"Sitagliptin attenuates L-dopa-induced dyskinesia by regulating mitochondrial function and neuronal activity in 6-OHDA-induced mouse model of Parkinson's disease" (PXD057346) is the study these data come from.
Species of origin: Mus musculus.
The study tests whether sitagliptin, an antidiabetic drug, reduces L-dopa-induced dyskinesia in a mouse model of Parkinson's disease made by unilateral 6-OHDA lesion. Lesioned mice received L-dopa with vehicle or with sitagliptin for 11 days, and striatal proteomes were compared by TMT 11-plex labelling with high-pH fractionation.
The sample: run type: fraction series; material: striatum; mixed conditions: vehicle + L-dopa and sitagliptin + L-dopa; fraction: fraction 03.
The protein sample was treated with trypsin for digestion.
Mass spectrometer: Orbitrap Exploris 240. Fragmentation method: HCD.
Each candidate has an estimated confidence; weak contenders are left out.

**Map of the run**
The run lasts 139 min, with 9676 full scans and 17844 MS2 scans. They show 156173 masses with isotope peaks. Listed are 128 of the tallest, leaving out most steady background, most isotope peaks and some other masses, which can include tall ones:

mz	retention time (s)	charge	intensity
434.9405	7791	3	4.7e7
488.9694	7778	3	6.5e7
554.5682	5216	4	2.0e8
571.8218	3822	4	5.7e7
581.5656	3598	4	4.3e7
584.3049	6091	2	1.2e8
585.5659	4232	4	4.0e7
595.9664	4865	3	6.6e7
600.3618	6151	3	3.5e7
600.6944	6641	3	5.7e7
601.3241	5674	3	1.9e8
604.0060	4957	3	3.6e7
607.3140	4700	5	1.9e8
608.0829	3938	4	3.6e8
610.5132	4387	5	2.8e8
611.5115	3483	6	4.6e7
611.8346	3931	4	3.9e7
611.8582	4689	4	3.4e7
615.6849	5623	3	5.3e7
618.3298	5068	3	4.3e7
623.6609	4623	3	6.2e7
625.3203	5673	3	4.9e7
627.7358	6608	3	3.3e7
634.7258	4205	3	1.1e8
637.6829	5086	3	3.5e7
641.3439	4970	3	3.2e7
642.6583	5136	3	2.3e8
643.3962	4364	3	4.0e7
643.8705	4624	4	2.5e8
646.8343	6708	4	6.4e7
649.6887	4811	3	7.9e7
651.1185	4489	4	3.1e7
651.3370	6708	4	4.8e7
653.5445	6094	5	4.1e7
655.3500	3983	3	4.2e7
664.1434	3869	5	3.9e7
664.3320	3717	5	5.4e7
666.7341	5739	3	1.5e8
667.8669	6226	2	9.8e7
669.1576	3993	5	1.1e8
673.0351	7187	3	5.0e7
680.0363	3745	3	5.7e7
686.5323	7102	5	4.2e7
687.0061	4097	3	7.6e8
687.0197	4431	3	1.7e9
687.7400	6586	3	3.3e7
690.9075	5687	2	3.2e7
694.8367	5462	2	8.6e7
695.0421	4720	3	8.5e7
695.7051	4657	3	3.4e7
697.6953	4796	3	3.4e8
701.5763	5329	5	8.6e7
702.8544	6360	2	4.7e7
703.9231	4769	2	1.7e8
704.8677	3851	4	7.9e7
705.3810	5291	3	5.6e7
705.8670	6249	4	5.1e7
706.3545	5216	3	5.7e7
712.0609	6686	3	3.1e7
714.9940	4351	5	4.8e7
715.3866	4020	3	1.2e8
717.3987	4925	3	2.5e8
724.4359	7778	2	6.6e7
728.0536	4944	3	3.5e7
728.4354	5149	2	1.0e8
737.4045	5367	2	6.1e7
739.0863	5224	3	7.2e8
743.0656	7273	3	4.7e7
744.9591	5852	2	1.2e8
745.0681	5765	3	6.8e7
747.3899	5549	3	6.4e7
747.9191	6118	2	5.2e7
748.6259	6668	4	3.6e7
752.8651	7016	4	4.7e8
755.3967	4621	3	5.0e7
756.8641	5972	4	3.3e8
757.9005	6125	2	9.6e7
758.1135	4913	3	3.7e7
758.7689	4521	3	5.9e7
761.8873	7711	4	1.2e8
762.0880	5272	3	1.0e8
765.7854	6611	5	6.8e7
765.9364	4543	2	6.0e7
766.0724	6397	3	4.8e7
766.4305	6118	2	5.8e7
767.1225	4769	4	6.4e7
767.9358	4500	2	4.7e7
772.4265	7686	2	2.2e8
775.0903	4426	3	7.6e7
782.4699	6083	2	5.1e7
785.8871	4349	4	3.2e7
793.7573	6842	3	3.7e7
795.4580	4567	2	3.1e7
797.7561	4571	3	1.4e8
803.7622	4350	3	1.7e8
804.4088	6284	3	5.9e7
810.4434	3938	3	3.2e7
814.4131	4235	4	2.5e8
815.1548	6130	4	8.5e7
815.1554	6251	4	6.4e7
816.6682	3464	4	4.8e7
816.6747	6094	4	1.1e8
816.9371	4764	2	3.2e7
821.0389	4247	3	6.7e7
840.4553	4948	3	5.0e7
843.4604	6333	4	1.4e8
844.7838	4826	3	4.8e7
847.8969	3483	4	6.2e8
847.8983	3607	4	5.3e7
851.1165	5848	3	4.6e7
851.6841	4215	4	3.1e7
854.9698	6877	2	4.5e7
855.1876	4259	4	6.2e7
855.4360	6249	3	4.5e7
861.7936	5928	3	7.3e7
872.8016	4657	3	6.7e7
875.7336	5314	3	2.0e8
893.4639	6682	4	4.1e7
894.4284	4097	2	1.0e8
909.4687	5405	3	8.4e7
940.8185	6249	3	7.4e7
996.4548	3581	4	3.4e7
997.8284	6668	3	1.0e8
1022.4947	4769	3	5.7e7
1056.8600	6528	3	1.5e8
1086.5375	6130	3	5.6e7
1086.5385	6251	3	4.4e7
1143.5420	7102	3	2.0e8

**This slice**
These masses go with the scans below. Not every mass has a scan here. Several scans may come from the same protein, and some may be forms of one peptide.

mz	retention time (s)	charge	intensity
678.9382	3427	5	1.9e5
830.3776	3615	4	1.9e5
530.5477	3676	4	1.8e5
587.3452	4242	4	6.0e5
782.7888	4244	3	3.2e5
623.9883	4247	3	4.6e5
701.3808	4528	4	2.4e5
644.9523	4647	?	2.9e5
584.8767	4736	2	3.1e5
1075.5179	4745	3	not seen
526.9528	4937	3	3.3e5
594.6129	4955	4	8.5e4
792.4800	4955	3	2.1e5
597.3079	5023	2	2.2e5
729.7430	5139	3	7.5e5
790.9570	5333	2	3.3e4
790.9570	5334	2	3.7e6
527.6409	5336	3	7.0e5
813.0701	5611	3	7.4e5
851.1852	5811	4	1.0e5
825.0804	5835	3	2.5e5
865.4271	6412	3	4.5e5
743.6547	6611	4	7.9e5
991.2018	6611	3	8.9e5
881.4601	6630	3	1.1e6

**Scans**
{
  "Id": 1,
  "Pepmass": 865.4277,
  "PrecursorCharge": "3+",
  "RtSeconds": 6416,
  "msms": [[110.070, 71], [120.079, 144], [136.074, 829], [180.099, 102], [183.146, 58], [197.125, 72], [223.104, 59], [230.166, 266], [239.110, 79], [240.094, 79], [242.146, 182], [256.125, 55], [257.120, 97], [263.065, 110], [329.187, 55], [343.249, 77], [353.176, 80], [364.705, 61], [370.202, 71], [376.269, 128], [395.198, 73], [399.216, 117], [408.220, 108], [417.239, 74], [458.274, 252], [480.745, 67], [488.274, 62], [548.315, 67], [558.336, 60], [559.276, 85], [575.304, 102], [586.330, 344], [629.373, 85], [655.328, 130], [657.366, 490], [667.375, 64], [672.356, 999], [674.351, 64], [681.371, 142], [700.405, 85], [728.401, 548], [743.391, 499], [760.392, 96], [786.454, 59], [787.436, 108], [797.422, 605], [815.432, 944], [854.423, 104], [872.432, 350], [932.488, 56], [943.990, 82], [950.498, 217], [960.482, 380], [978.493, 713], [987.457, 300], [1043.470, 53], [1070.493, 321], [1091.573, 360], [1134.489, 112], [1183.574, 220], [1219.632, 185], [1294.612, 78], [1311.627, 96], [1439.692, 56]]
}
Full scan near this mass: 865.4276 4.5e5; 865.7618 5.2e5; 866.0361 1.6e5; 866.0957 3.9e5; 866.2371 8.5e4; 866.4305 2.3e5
Call: [TMT6plex]-LDQAASYLQQLM[Oxidation]DEAPSAREL, probability 0.99
Source protein: Valine--tRNA ligase, mitochondrial (Vars2, Q3U2A8)
Fragment assignments:
672.356: y6+
815.432: b6+
136.074: imm. Y
978.493: b7+
797.422: b6-H2O+
728.401: b5+
743.391: y7+
657.366: b4+
960.482: b7-H2O+
1091.573: b8+
872.432: y8+
586.330: b3+
1070.493: y10-CH4SO+
987.457: y9+
230.166: intact tag
458.274: b2+
1183.574: y11-CH4SO+
950.498: a7+
1219.632: b9+
242.146: LQ internal
655.328: y6-NH3+
1134.489: y10+
263.065: M[Oxidation]D internal
787.436: a6+
854.423: y8-H2O+
575.304: y5+
257.120: QQ internal
1311.627: y12-CH4SO+
629.373: a4+
700.405: a5+
343.249: b1+
417.239: y3+
370.202: LQQ internal
488.274: y4+
558.336: a3+
1439.692: y13-CH4SO+
256.125: APS internal

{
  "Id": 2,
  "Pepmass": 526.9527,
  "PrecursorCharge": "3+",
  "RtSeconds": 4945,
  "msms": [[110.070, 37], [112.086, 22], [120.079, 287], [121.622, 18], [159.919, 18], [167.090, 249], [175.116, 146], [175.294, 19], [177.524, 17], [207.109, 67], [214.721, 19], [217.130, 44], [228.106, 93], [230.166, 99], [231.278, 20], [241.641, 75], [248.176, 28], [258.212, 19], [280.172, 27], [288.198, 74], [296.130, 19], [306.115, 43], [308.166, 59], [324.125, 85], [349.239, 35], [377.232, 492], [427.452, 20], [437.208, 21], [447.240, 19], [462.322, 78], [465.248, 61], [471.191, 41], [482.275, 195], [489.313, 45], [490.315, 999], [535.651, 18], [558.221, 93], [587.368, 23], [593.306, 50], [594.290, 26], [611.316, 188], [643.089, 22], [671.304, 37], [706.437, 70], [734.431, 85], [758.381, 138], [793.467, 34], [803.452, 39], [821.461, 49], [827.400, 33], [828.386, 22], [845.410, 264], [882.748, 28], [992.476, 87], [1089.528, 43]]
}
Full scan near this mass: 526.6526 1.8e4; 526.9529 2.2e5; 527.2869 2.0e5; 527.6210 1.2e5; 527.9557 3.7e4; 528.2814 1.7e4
Call: [TMT6plex]-FLPFSFEH[Carbamidomethyl]IR, probability 0.90
Source protein: V-type proton ATPase 116 kDa subunit a 1 (Atp6v0a1, Q9Z1G4)
Fragment assignments:
490.315: b2+
377.232: b1+
120.079: imm. F
845.410: y6+
482.275: y3+
611.316: y4+
175.116: y1+
758.381: y5+
230.166: intact tag
558.221: SFEH[Carbamidomethyl] internal
992.476: y7+
734.431: b4+
324.125: EH[Carbamidomethyl] internal
462.322: a2+
241.641: y3++
288.198: y2+
706.437: a4+
465.248: y3-NH3+
308.166: H[Carbamidomethyl]I internal
593.306: y4-H2O+
821.461: b5+
306.115: EH[Carbamidomethyl]-H2O internal
1089.528: y8+
471.191: FEH[Carbamidomethyl] internal
803.452: b5-H2O+
110.070: imm. H
349.239: a1+
793.467: a5+
827.400: y6-H2O+
280.172: H[Carbamidomethyl]I-CO internal
594.290: y4-NH3+
587.368: b3+
112.086: imm. R-NH3
828.386: y6-NH3+
437.208: EH[Carbamidomethyl]I internal
296.130: EH[Carbamidomethyl]-CO internal

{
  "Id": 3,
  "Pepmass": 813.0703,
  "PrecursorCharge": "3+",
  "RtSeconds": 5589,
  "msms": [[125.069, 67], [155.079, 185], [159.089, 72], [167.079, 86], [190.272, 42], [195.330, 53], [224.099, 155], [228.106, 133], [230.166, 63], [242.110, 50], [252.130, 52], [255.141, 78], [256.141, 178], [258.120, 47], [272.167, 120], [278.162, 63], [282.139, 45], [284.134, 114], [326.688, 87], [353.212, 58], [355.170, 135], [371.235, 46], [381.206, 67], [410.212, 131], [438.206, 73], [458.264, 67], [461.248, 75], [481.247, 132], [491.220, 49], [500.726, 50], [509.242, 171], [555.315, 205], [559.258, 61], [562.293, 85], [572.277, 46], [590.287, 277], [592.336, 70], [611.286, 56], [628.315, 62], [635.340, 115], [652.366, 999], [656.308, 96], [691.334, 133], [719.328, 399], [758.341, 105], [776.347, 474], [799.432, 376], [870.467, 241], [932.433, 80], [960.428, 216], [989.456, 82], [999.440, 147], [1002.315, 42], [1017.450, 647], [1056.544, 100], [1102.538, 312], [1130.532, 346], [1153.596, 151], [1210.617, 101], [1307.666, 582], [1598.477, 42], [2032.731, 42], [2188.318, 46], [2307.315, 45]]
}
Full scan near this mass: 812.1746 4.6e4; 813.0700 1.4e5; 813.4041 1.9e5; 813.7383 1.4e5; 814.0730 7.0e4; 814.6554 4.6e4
Call: [TMT6plex]-GSSEEGPSGLPGPWAFPPSVPR, probability 0.99
Source protein: Phosphatidylinositol 4,5-bisphosphate 5-phosphatase A (Inpp5j, P59644)
Fragment assignments:
652.366: y6+
1017.450: b9+
1307.666: y12+
776.347: b6+
719.328: b5+
799.432: y7+
1130.532: b10+
1102.538: a10+
590.287: b4+
870.467: y8+
960.428: b8+
555.315: y5+
155.079: GP internal
256.141: PW-CO internal
509.242: PGPWA internal
224.099: GPS-H2O internal
1153.596: y10+
999.440: b9-H2O+
355.170: PWA internal
691.334: a5+
272.167: y2+
635.340: y6-NH3+
284.134: PW internal
758.341: b6-H2O+
1210.617: y11+
1056.544: y9+
656.308: PGPWAF internal
326.688: y6++
562.293: a4+
989.456: a9+
932.433: a8+
255.141: y2-NH3+
461.248: b3+
438.206: PGPW internal
159.089: imm. W
458.264: y4+
381.206: PPSV internal
278.162: y5++
230.166: intact tag
252.130: PGP internal
242.110: GPS internal
258.120: WA internal
371.235: y3+
572.277: b4-H2O+
282.139: PPS internal

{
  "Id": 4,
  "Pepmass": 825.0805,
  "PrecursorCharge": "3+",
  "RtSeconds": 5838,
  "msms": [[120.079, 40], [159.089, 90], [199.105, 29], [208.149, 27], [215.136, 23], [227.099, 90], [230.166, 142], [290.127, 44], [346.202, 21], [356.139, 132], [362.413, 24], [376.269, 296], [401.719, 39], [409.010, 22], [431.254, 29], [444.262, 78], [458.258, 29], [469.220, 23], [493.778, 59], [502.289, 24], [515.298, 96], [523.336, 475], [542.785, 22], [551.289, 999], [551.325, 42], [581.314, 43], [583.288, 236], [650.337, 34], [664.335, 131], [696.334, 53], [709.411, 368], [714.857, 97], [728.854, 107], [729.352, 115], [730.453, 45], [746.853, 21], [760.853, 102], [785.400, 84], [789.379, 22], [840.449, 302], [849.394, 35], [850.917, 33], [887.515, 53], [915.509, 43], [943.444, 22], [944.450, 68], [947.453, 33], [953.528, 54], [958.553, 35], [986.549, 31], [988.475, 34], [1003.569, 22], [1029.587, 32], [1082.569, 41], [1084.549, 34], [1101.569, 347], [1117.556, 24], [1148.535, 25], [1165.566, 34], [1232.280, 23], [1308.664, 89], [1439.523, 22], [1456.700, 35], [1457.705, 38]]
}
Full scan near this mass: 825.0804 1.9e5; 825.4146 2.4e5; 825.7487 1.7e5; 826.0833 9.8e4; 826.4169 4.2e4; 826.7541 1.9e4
Call: [TMT6plex]-M[Oxidation]REFGIADPEEIMWFK[TMT6plex], probability 0.90
Source protein: Peroxisomal acyl-coenzyme A oxidase 1 (Acox1, Q9R0H0)
Fragment assignments:
523.336: y2+
709.411: y3+
1101.569: b8-CH4SO+
840.449: y4+
376.269: y1+
583.288: b8++
230.166: intact tag
356.139: PEE internal
760.853: b11++
159.089: imm. W
1308.664: y8+
953.528: y5+
696.334: b10++
915.509: b6-CH4SO+
1082.569: y6+
120.079: imm. F
1457.705: b11-CH4SO+ isotope
1456.700: b11-CH4SO+
849.394: b5-NH3+
1165.566: b8+
986.549: b7-CH4SO+
1148.535: b8-NH3+
469.220: PEEI internal

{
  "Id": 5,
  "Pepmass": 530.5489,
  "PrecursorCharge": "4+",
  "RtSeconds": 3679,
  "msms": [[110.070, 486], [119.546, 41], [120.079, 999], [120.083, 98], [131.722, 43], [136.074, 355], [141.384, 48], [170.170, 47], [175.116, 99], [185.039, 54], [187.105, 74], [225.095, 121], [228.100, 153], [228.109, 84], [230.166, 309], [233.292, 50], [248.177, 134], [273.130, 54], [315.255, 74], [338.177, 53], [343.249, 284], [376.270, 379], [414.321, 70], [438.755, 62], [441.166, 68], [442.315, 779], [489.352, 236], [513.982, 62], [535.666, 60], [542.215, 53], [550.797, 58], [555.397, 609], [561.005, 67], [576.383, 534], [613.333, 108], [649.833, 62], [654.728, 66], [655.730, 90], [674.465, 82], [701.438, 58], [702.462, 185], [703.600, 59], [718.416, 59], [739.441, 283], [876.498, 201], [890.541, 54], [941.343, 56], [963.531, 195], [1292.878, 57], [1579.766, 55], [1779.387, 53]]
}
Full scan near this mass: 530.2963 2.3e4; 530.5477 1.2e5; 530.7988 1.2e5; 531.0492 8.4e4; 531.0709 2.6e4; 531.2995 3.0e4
Call: [TMT6plex]-LVLFTSEHSHYSIK[TMT6plex], probability 0.99
Source protein: Glutamate decarboxylase 1 (Gad1, P48318)
Fragment assignments:
120.079: imm. F
442.315: b2+
555.397: b3+
576.383: y3+
110.070: imm. H
376.270: y1+
136.074: imm. Y
230.166: intact tag
343.249: b1+
739.441: y4+
489.352: y2+
876.498: y5+
963.531: y6+
702.462: b4+
225.095: HS internal
613.333: b9-H2O++
674.465: a4+
315.255: a1+
414.321: a2+
441.166: SEHS internal
438.755: y5++
649.833: y9-H2O++
550.797: y7++
890.541: b6+

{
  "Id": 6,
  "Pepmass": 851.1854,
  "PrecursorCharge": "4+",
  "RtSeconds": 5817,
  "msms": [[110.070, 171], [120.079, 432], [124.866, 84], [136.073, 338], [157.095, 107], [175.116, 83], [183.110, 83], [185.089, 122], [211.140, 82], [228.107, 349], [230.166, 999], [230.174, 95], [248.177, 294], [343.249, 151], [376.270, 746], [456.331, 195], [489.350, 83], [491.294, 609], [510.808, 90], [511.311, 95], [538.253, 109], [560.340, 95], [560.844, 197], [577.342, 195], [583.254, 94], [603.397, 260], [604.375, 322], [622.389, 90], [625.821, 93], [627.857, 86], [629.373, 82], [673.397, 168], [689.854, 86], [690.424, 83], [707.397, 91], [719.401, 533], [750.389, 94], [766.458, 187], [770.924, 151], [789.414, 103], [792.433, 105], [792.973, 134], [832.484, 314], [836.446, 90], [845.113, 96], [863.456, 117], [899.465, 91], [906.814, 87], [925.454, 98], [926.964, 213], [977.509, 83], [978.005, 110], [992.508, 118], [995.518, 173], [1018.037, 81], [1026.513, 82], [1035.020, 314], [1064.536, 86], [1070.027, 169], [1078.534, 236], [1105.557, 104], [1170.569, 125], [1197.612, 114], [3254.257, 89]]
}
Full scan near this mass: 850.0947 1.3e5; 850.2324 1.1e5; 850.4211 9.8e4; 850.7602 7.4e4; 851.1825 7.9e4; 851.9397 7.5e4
Call: [TMT6plex]-ILFYNDEQDK[TMT6plex]EQSSPSMVLDIDK[TMT6plex], probability 0.99
Source protein: Rho-associated protein kinase 1 (Rock1, P70335)
Fragment assignments:
230.166: intact tag
376.270: y1+
491.294: y2+
719.401: y4+
120.079: imm. F
136.073: imm. Y
604.375: y3+
832.484: y5+
1035.020: b13++
603.397: b3+
1078.534: b14++
456.331: b2+
766.458: b4+
995.518: b6+
1070.027: b14-NH3++
343.249: b1+
1170.569: b16++
185.089: SP internal
157.095: SP-CO internal
977.509: b6-H2O+
1018.037: y14++

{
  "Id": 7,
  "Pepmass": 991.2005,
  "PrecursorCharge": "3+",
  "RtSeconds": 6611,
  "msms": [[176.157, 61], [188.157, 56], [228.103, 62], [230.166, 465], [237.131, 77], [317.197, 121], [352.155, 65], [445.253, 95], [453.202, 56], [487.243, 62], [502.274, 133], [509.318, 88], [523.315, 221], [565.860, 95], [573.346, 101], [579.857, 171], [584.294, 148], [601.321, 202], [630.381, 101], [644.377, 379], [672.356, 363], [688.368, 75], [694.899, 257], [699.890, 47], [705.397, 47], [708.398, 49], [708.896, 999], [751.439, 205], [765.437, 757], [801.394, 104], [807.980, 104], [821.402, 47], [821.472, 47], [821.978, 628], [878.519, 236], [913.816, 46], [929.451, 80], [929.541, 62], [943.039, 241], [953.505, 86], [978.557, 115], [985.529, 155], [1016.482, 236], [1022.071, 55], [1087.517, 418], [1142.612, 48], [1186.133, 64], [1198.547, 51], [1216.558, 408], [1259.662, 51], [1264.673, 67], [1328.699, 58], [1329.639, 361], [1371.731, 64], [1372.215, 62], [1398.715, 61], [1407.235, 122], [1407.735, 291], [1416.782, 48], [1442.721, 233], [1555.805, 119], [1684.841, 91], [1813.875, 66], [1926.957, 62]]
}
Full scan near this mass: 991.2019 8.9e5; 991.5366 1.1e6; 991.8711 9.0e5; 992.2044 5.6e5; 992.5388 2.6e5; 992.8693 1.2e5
Call: [TMT6plex]-SQGVSK[TMT6plex]LEELLLEASQEAPRDTL, probability 0.99
Source protein: Protein phosphatase 1 regulatory subunit 37 (Ppp1r37, Q8BKR5)
Fragment assignments:
708.896: b9++
765.437: b10++
821.978: b11++
230.166: intact tag
1087.517: y10+
1216.558: y11+
644.377: b8++
672.356: y6+
1329.639: y12+
943.039: b13++
878.519: b12++
1016.482: y9+
1442.721: y13+
523.315: b6++
601.321: y5+
579.857: b7++
985.529: prec-NH3+++
584.294: y5-NH3+
502.274: b3+
317.197: b1+
1555.805: y14+
978.557: b14++
801.394: y7+
445.253: b2+
1684.841: y15+
929.451: y8+
688.368: b5+
1813.875: y16+
1186.133: y19++
1926.957: y17+
487.243: y4-NH3+
1022.071: b15++
1198.547: y11-H2O+
1142.612: y18++
1416.782: b9+
699.890: b9-H2O++

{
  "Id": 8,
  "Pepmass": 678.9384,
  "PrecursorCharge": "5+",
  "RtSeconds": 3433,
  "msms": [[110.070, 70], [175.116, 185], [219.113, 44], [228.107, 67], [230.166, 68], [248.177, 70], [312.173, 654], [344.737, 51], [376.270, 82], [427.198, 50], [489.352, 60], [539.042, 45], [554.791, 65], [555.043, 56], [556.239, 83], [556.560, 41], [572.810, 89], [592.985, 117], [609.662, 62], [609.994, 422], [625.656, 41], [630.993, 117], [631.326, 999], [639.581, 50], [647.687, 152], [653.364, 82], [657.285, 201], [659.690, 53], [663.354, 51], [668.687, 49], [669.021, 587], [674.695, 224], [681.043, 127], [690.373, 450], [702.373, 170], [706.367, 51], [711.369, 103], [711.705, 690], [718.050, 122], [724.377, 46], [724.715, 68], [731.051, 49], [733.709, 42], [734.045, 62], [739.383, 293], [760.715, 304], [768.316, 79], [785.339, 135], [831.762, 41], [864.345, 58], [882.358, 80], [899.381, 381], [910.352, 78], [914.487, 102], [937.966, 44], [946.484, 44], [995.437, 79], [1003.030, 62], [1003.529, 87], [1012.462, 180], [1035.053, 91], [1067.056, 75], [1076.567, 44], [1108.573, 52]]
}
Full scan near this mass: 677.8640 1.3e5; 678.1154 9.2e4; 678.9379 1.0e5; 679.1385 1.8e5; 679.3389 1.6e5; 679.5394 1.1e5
Call: [TMT6plex]-K[TMT6plex]EM[Oxidation]ASGVNTRIDDLQM[Oxidation]VLNQTEDHR, probability 0.99
Source protein: V-type proton ATPase 116 kDa subunit a 1 (Atp6v0a1, Q9Z1G4)
Fragment assignments:
631.326: b13+++
711.705: b15+++
312.173: y2+
669.021: b14+++
899.381: y7+
760.715: b16+++
657.285: y5+
175.116: y1+
1012.462: y8+
785.339: y6+
592.985: b12+++
1003.529: b14++ isotope
556.239: y4+
882.358: y7-NH3+
768.316: y6-NH3+
995.437: y8-NH3+
1067.056: b15++
110.070: imm. H
230.166: intact tag
1003.030: b14++
427.198: y3+
946.484: b13++
937.966: b13-NH3++

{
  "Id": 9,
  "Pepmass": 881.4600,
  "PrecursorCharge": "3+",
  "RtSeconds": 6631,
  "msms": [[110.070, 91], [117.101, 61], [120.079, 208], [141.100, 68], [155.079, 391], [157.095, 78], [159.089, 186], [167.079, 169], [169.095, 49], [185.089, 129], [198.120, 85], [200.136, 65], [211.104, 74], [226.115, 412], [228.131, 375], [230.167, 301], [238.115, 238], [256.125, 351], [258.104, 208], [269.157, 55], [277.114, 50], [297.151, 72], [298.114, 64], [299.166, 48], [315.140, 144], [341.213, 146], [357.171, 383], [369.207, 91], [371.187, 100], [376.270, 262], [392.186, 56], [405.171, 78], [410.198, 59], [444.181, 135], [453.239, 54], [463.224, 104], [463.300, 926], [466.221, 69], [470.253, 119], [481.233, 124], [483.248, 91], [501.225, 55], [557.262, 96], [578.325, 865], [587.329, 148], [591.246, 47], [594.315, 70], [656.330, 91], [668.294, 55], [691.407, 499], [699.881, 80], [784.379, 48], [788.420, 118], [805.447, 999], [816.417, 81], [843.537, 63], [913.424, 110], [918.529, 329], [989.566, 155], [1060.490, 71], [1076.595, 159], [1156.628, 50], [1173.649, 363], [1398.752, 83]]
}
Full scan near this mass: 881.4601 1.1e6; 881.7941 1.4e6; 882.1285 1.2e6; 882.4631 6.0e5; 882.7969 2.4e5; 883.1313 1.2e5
Call: VQEIWQEFLAPGAPSAINLDSK[TMT6plex], probability 0.99
Source protein: Regulator of G-protein signaling 7 (Rgs7, O54829)
Fragment assignments:
805.447: y5+
463.300: y2+
578.325: y3+
691.407: y4+
226.115: APG internal
155.079: PG internal
357.171: b3+
228.131: b2+
1173.649: y9+
256.125: APS internal
918.529: y6+
230.167: intact tag
376.270: y1+
238.115: APS-H2O internal
120.079: imm. F
258.104: QE internal
159.089: imm. W
167.079: PS-H2O internal
1076.595: y8+
989.566: y7+
587.329: y9++
341.213: INL internal
315.140: WQ internal
444.181: WQE internal
185.089: PS internal
481.233: PGAPSA internal
470.253: b4+
788.420: y5-NH3+
913.424: b7+
371.187: QEI internal
557.262: QEIW internal
369.207: PSAI internal
483.248: PSAIN internal
656.330: b5+
1398.752: y12+
699.881: y12++
157.095: PS-CO internal
405.171: QEF internal
211.104: b2-NH3+
297.151: APGA internal
1060.490: b8+
141.100: AP-CO internal
200.136: a2+
410.198: PGAPS internal
1156.628: y9-NH3+
277.114: EF internal
169.095: AP internal
299.166: AIN internal
784.379: b6+
591.246: WQEF internal

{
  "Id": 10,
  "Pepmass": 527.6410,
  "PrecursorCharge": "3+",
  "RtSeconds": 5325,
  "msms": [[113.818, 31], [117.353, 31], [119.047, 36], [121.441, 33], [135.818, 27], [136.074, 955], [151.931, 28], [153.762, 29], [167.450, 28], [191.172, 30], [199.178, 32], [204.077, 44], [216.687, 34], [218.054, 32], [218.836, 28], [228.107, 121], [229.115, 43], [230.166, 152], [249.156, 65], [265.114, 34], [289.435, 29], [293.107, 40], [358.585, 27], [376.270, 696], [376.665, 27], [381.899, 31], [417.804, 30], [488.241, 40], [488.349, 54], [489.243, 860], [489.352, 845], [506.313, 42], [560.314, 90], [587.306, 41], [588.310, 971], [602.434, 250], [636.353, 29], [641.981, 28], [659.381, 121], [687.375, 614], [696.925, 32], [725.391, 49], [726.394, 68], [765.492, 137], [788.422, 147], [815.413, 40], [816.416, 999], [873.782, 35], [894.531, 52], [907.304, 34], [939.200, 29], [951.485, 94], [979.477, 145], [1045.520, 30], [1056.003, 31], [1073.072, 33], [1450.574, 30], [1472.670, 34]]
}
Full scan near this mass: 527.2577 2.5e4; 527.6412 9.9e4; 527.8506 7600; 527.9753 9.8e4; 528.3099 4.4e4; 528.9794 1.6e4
Call: [TMT6plex]-SGDVVEYLLK[TMT6plex], probability 0.99
Source protein: Valine--tRNA ligase, mitochondrial (Vars2, Q3U2A8)
Fragment assignments:
816.416: b6+
588.310: b4+
136.074: imm. Y
489.243: b3+
489.352: y2+
376.270: y1+
687.375: b5+
602.434: y3+
230.166: intact tag
788.422: a6+
979.477: b7+
765.492: y4+
659.381: a5+
951.485: a7+
560.314: a4+
894.531: y5+
229.115: VE internal
293.107: EY internal
265.114: EY-CO internal

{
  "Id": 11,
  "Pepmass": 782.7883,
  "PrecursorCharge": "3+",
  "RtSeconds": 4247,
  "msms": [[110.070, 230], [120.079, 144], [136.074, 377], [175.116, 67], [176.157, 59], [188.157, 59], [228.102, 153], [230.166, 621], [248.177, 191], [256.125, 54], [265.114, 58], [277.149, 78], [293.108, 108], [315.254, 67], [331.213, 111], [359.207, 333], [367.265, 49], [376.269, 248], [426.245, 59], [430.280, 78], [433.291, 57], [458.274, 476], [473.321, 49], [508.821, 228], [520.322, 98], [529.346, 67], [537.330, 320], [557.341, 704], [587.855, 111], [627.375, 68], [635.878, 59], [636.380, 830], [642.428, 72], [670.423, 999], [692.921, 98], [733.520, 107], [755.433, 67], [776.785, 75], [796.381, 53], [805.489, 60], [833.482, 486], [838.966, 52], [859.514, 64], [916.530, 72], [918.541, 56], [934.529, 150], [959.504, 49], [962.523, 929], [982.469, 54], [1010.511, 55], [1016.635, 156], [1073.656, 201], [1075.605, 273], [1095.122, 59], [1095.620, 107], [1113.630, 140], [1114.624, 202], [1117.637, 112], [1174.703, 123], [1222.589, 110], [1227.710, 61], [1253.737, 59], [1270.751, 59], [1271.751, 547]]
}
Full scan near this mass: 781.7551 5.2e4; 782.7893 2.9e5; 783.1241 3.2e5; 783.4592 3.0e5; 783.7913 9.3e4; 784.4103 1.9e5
Call: [TMT6plex]-EVVLYEIPTGPGEK[TMT6plex]K[TMT6plex], probability 0.99
Source protein: Valine--tRNA ligase, mitochondrial (Vars2, Q3U2A8)
Fragment assignments:
670.423: b4+
962.523: b6+
636.380: y8++
557.341: b3+
230.166: intact tag
1271.751: y8+
833.482: b5+
458.274: b2+
136.074: imm. Y
359.207: b1+
537.330: y6++
1075.605: b7+
376.269: y1+
508.821: y5++
1073.656: y6+
1016.635: y5+
934.529: a6+
1174.703: y7+
587.855: y7++
331.213: a1+
293.108: YE internal
733.520: y2+
692.921: y9++
430.280: a2+
277.149: LY internal
776.785: prec-H2O+++
642.428: a4+
627.375: y8-H2O++
529.346: a3+
805.489: a5+
1253.737: y8-H2O+
265.114: YE-CO internal
256.125: PTG internal
838.966: y11++
367.265: y2++

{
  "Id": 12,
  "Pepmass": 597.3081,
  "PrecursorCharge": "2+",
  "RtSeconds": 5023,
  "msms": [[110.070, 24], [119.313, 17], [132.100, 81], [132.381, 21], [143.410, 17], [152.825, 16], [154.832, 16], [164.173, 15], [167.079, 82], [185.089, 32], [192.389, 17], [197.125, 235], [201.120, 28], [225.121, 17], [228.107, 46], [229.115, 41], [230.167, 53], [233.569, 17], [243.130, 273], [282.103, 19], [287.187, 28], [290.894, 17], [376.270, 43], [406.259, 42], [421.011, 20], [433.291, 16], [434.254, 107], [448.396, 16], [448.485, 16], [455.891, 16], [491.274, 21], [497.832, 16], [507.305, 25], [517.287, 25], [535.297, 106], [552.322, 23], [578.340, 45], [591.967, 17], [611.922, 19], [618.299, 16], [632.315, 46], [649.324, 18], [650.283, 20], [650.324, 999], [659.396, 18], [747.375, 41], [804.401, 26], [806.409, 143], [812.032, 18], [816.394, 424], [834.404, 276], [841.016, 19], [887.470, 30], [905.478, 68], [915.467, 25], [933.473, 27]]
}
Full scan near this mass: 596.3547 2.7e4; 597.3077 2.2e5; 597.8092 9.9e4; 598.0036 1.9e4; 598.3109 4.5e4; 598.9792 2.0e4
Call: [TMT6plex]-GFTDPSVEI, probability 0.99
Source protein: Galactosylgalactosylxylosylprotein 3-beta-glucuronosyltransferase 1 (B3gat1, Q9CW73)
Fragment assignments:
650.324: b4+
816.394: b6-H2O+
834.404: b6+
243.130: y2-H2O+
806.409: a6+
434.254: b2+
535.297: b3+
167.079: PS-H2O internal
132.100: y1+
905.478: a7+
230.167: intact tag
632.315: b4-H2O+
406.259: a2+
229.115: VE internal
747.375: b5+
185.089: PS internal
287.187: b1+
201.120: VE-CO internal
933.473: b7+
517.287: b3-H2O+
915.467: b7-H2O+
507.305: a3+

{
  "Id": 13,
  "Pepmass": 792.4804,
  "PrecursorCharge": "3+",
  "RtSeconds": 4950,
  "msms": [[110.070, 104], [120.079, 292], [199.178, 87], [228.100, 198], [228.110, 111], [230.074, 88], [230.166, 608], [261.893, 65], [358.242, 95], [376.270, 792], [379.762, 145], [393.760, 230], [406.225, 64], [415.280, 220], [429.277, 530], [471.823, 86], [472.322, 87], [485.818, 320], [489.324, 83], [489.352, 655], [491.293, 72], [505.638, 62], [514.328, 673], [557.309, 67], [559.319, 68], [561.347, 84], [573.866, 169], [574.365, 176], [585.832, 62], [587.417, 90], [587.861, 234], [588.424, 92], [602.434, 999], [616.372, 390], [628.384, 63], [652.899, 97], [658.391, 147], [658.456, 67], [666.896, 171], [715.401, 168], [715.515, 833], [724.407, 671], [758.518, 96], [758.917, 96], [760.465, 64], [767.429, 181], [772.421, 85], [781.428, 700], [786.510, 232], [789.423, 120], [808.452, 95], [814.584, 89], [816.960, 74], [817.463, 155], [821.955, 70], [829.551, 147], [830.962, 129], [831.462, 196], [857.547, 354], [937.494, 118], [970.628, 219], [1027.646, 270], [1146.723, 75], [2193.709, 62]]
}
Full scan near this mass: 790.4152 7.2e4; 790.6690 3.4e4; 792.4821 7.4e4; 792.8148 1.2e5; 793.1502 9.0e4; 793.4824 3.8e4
Call: [TMT6plex]-K[TMT6plex]AGAALGFGTDNVILIK[TMT6plex], probability 0.99
Source protein: Glutamate decarboxylase 1 (Gad1, P48318)
Fragment assignments:
602.434: y3+
715.515: y4+
376.270: y1+
781.428: b12++
514.328: b7++
724.407: b11++
489.352: y2+
230.166: intact tag
429.277: b5++
616.372: b9++
857.547: b5+
485.818: b6++
120.079: imm. F
1027.646: b7+
587.861: b8++
786.510: b4+
393.760: b4++
970.628: b6+
831.462: b13++ isotope
666.896: b10++
715.401: b11-H2O++
829.551: a5+
830.962: b13++
758.518: a4+
358.242: b3++
587.417: b1+
814.584: y5+
230.074: DN internal
472.322: y2-NH3+
772.421: b12-H2O++
821.955: b13-H2O++
658.456: b2+

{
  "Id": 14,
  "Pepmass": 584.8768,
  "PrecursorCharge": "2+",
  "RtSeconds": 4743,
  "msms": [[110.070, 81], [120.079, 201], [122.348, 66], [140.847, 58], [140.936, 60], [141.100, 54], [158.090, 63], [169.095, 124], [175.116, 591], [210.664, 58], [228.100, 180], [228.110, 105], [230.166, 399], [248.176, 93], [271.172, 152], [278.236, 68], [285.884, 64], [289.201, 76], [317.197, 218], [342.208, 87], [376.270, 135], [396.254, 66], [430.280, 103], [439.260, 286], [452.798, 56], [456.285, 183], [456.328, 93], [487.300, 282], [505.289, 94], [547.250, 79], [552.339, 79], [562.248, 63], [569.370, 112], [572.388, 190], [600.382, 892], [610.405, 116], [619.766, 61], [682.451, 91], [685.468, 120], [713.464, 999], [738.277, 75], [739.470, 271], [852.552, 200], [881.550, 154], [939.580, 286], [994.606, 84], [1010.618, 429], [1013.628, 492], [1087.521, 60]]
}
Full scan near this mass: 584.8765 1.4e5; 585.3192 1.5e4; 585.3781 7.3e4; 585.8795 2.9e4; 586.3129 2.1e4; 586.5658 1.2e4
Call: [TMT6plex]-SLGLLPALR, probability 0.99
Source protein: Phosphatidylinositol 4,5-bisphosphate 5-phosphatase A (Inpp5j, P59644)
Fragment assignments:
713.464: b5+
600.382: b4+
175.116: y1+
230.166: intact tag
439.260: y4-NH3+
487.300: b3+
739.470: y7+
317.197: b1+
852.552: y8+
572.388: a4+
456.285: y4+
881.550: b7+
271.172: y2-NH3+
169.095: PA internal
685.468: a5+
569.370: y5+
430.280: b2+
682.451: y6+
342.208: y3-NH3+
552.339: y5-NH3+
289.201: a1+
158.090: y1-NH3+
141.100: PA-CO internal

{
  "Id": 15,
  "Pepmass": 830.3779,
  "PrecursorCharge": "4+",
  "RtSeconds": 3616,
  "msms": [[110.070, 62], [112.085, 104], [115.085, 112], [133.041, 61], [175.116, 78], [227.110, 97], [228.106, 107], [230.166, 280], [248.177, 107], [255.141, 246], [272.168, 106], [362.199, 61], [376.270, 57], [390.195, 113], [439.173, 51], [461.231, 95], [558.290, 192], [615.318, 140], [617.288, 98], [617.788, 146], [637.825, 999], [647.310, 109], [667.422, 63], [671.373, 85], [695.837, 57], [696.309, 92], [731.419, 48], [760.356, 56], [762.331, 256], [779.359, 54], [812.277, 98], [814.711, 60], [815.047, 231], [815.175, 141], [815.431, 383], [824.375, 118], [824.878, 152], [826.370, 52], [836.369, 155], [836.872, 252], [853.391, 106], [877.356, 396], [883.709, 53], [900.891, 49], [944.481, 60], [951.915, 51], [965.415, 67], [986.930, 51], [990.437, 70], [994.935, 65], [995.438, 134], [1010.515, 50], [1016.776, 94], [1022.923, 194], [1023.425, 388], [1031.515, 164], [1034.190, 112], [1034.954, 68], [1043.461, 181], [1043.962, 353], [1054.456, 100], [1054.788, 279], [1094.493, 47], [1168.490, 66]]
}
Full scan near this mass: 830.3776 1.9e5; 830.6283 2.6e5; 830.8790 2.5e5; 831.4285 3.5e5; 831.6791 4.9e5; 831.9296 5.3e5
Call: [TMT6plex]-C[Carbamidomethyl]AWDDLSRPPEDEEDSRSIC[Carbamidomethyl]LGTQPR, probability 0.99
Source protein: Suppressor of fused homolog (Sufu, Q9Z0P7)
Fragment assignments:
637.825: y11++
877.356: b5+
1023.425: b15++ isotope
1043.962: y18++ isotope
230.166: intact tag
762.331: b4+
836.872: b12++ isotope
255.141: y2-NH3+
1022.923: b15++
558.290: y5+
1043.461: y18++
1031.515: y9+
836.369: b12++
824.878: y14++ isotope
617.788: b8++ isotope
995.438: y17++ isotope
824.375: y14++
390.195: b1+
647.310: b3+
272.168: y2+
112.085: imm. R-NH3
617.288: b8++
461.231: b2+
671.373: y6+
175.116: y1+
990.437: b6+
1034.954: y18-NH3++
965.415: b14++
994.935: y17++
362.199: a1+
133.041: imm. C(cam)
814.711: y21+++
944.481: y8+
439.173: PPED internal
900.891: b13++

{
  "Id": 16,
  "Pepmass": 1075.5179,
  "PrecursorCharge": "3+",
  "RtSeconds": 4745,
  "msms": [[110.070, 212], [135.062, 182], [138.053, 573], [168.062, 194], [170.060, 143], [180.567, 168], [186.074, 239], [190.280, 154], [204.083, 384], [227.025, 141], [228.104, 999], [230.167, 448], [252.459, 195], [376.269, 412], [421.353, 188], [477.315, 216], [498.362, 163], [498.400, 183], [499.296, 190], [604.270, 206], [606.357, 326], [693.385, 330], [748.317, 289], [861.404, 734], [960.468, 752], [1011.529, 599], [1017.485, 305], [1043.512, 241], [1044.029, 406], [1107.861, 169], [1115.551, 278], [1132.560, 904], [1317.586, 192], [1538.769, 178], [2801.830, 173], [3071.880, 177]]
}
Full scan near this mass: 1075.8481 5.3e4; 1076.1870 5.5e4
Call: [TMT6plex]-N[Deamidated]GSDSGLVGSGSSISDLESLPNNNSETK[TMT6plex], probability 0.85
Source protein: Interferon gamma receptor 1 (Ifngr1, P15261)
Fragment assignments:
1132.560: y8+
960.468: b8+
861.404: b7+
230.167: intact tag
376.269: y1+
693.385: y4+
606.357: y3+
1017.485: b9+
748.317: b6+
477.315: y2+
604.270: b4+
1317.586: b13-H2O+

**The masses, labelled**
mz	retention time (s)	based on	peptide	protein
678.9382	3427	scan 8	[TMT6plex]-K[TMT6plex]EM[Oxidation]ASGVNTRIDDLQM[Oxidation]VLNQTEDHR	Atp6v0a1
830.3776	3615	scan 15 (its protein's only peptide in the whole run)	[TMT6plex]-C[Carbamidomethyl]AWDDLSRPPEDEEDSRSIC[Carbamidomethyl]LGTQPR	Sufu (rests on one peptide)
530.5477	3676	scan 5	[TMT6plex]-LVLFTSEHSHYSIK[TMT6plex]	Gad1
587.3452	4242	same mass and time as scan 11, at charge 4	[TMT6plex]-EVVLYEIPTGPGEK[TMT6plex]K[TMT6plex]	Vars2
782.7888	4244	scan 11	[TMT6plex]-EVVLYEIPTGPGEK[TMT6plex]K[TMT6plex]	Vars2
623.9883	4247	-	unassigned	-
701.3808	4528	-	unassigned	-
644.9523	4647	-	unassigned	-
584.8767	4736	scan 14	[TMT6plex]-SLGLLPALR	Inpp5j
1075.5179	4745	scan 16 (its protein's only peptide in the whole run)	[TMT6plex]-N[Deamidated]GSDSGLVGSGSSISDLESLPNNNSETK[TMT6plex]	Ifngr1 (rests on one peptide)
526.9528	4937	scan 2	[TMT6plex]-FLPFSFEH[Carbamidomethyl]IR	Atp6v0a1
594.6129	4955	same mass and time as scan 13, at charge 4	[TMT6plex]-K[TMT6plex]AGAALGFGTDNVILIK[TMT6plex]	Gad1
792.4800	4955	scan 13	[TMT6plex]-K[TMT6plex]AGAALGFGTDNVILIK[TMT6plex]	Gad1
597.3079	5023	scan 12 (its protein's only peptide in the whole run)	[TMT6plex]-GFTDPSVEI	B3gat1 (rests on one peptide)
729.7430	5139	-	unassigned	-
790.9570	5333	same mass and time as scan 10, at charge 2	[TMT6plex]-SGDVVEYLLK[TMT6plex]	Vars2
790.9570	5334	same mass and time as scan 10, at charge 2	[TMT6plex]-SGDVVEYLLK[TMT6plex]	Vars2
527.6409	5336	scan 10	[TMT6plex]-SGDVVEYLLK[TMT6plex]	Vars2
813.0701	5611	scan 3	[TMT6plex]-GSSEEGPSGLPGPWAFPPSVPR	Inpp5j
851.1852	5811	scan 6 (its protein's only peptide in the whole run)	[TMT6plex]-ILFYNDEQDK[TMT6plex]EQSSPSMVLDIDK[TMT6plex]	Rock1 (rests on one peptide)
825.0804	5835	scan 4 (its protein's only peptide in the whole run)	[TMT6plex]-M[Oxidation]REFGIADPEEIMWFK[TMT6plex]	Acox1 (rests on one peptide)
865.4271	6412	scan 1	[TMT6plex]-LDQAASYLQQLM[Oxidation]DEAPSAREL	Vars2
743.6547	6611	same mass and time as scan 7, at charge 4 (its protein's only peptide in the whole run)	[TMT6plex]-SQGVSK[TMT6plex]LEELLLEASQEAPRDTL	Ppp1r37 (rests on one peptide)
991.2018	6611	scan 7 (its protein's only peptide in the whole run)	[TMT6plex]-SQGVSK[TMT6plex]LEELLLEASQEAPRDTL	Ppp1r37 (rests on one peptide)
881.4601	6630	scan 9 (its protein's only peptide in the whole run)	VQEIWQEFLAPGAPSAINLDSK[TMT6plex]	Rgs7 (rests on one peptide)

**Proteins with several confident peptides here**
- Scans 1, 10 and 11: 3 peptides of Valine--tRNA ligase, mitochondrial (Vars2, Q3U2A8). These scans cover residues 80-94, 468-477 and 1040-1060 of its 1060 residues.
- Scans 2 and 8: 2 peptides of V-type proton ATPase 116 kDa subunit a 1 (Atp6v0a1, Q9Z1G4). These scans cover residues 262-286 and 824-833 of its 839 residues.
- Scans 3 and 14: 2 peptides of Phosphatidylinositol 4,5-bisphosphate 5-phosphatase A (Inpp5j, P59644). These scans cover residues 932-962 of its 1003 residues.
- Scans 5 and 13: 2 peptides of Glutamate decarboxylase 1 (Gad1, P48318). These scans cover residues 281-311 of its 593 residues.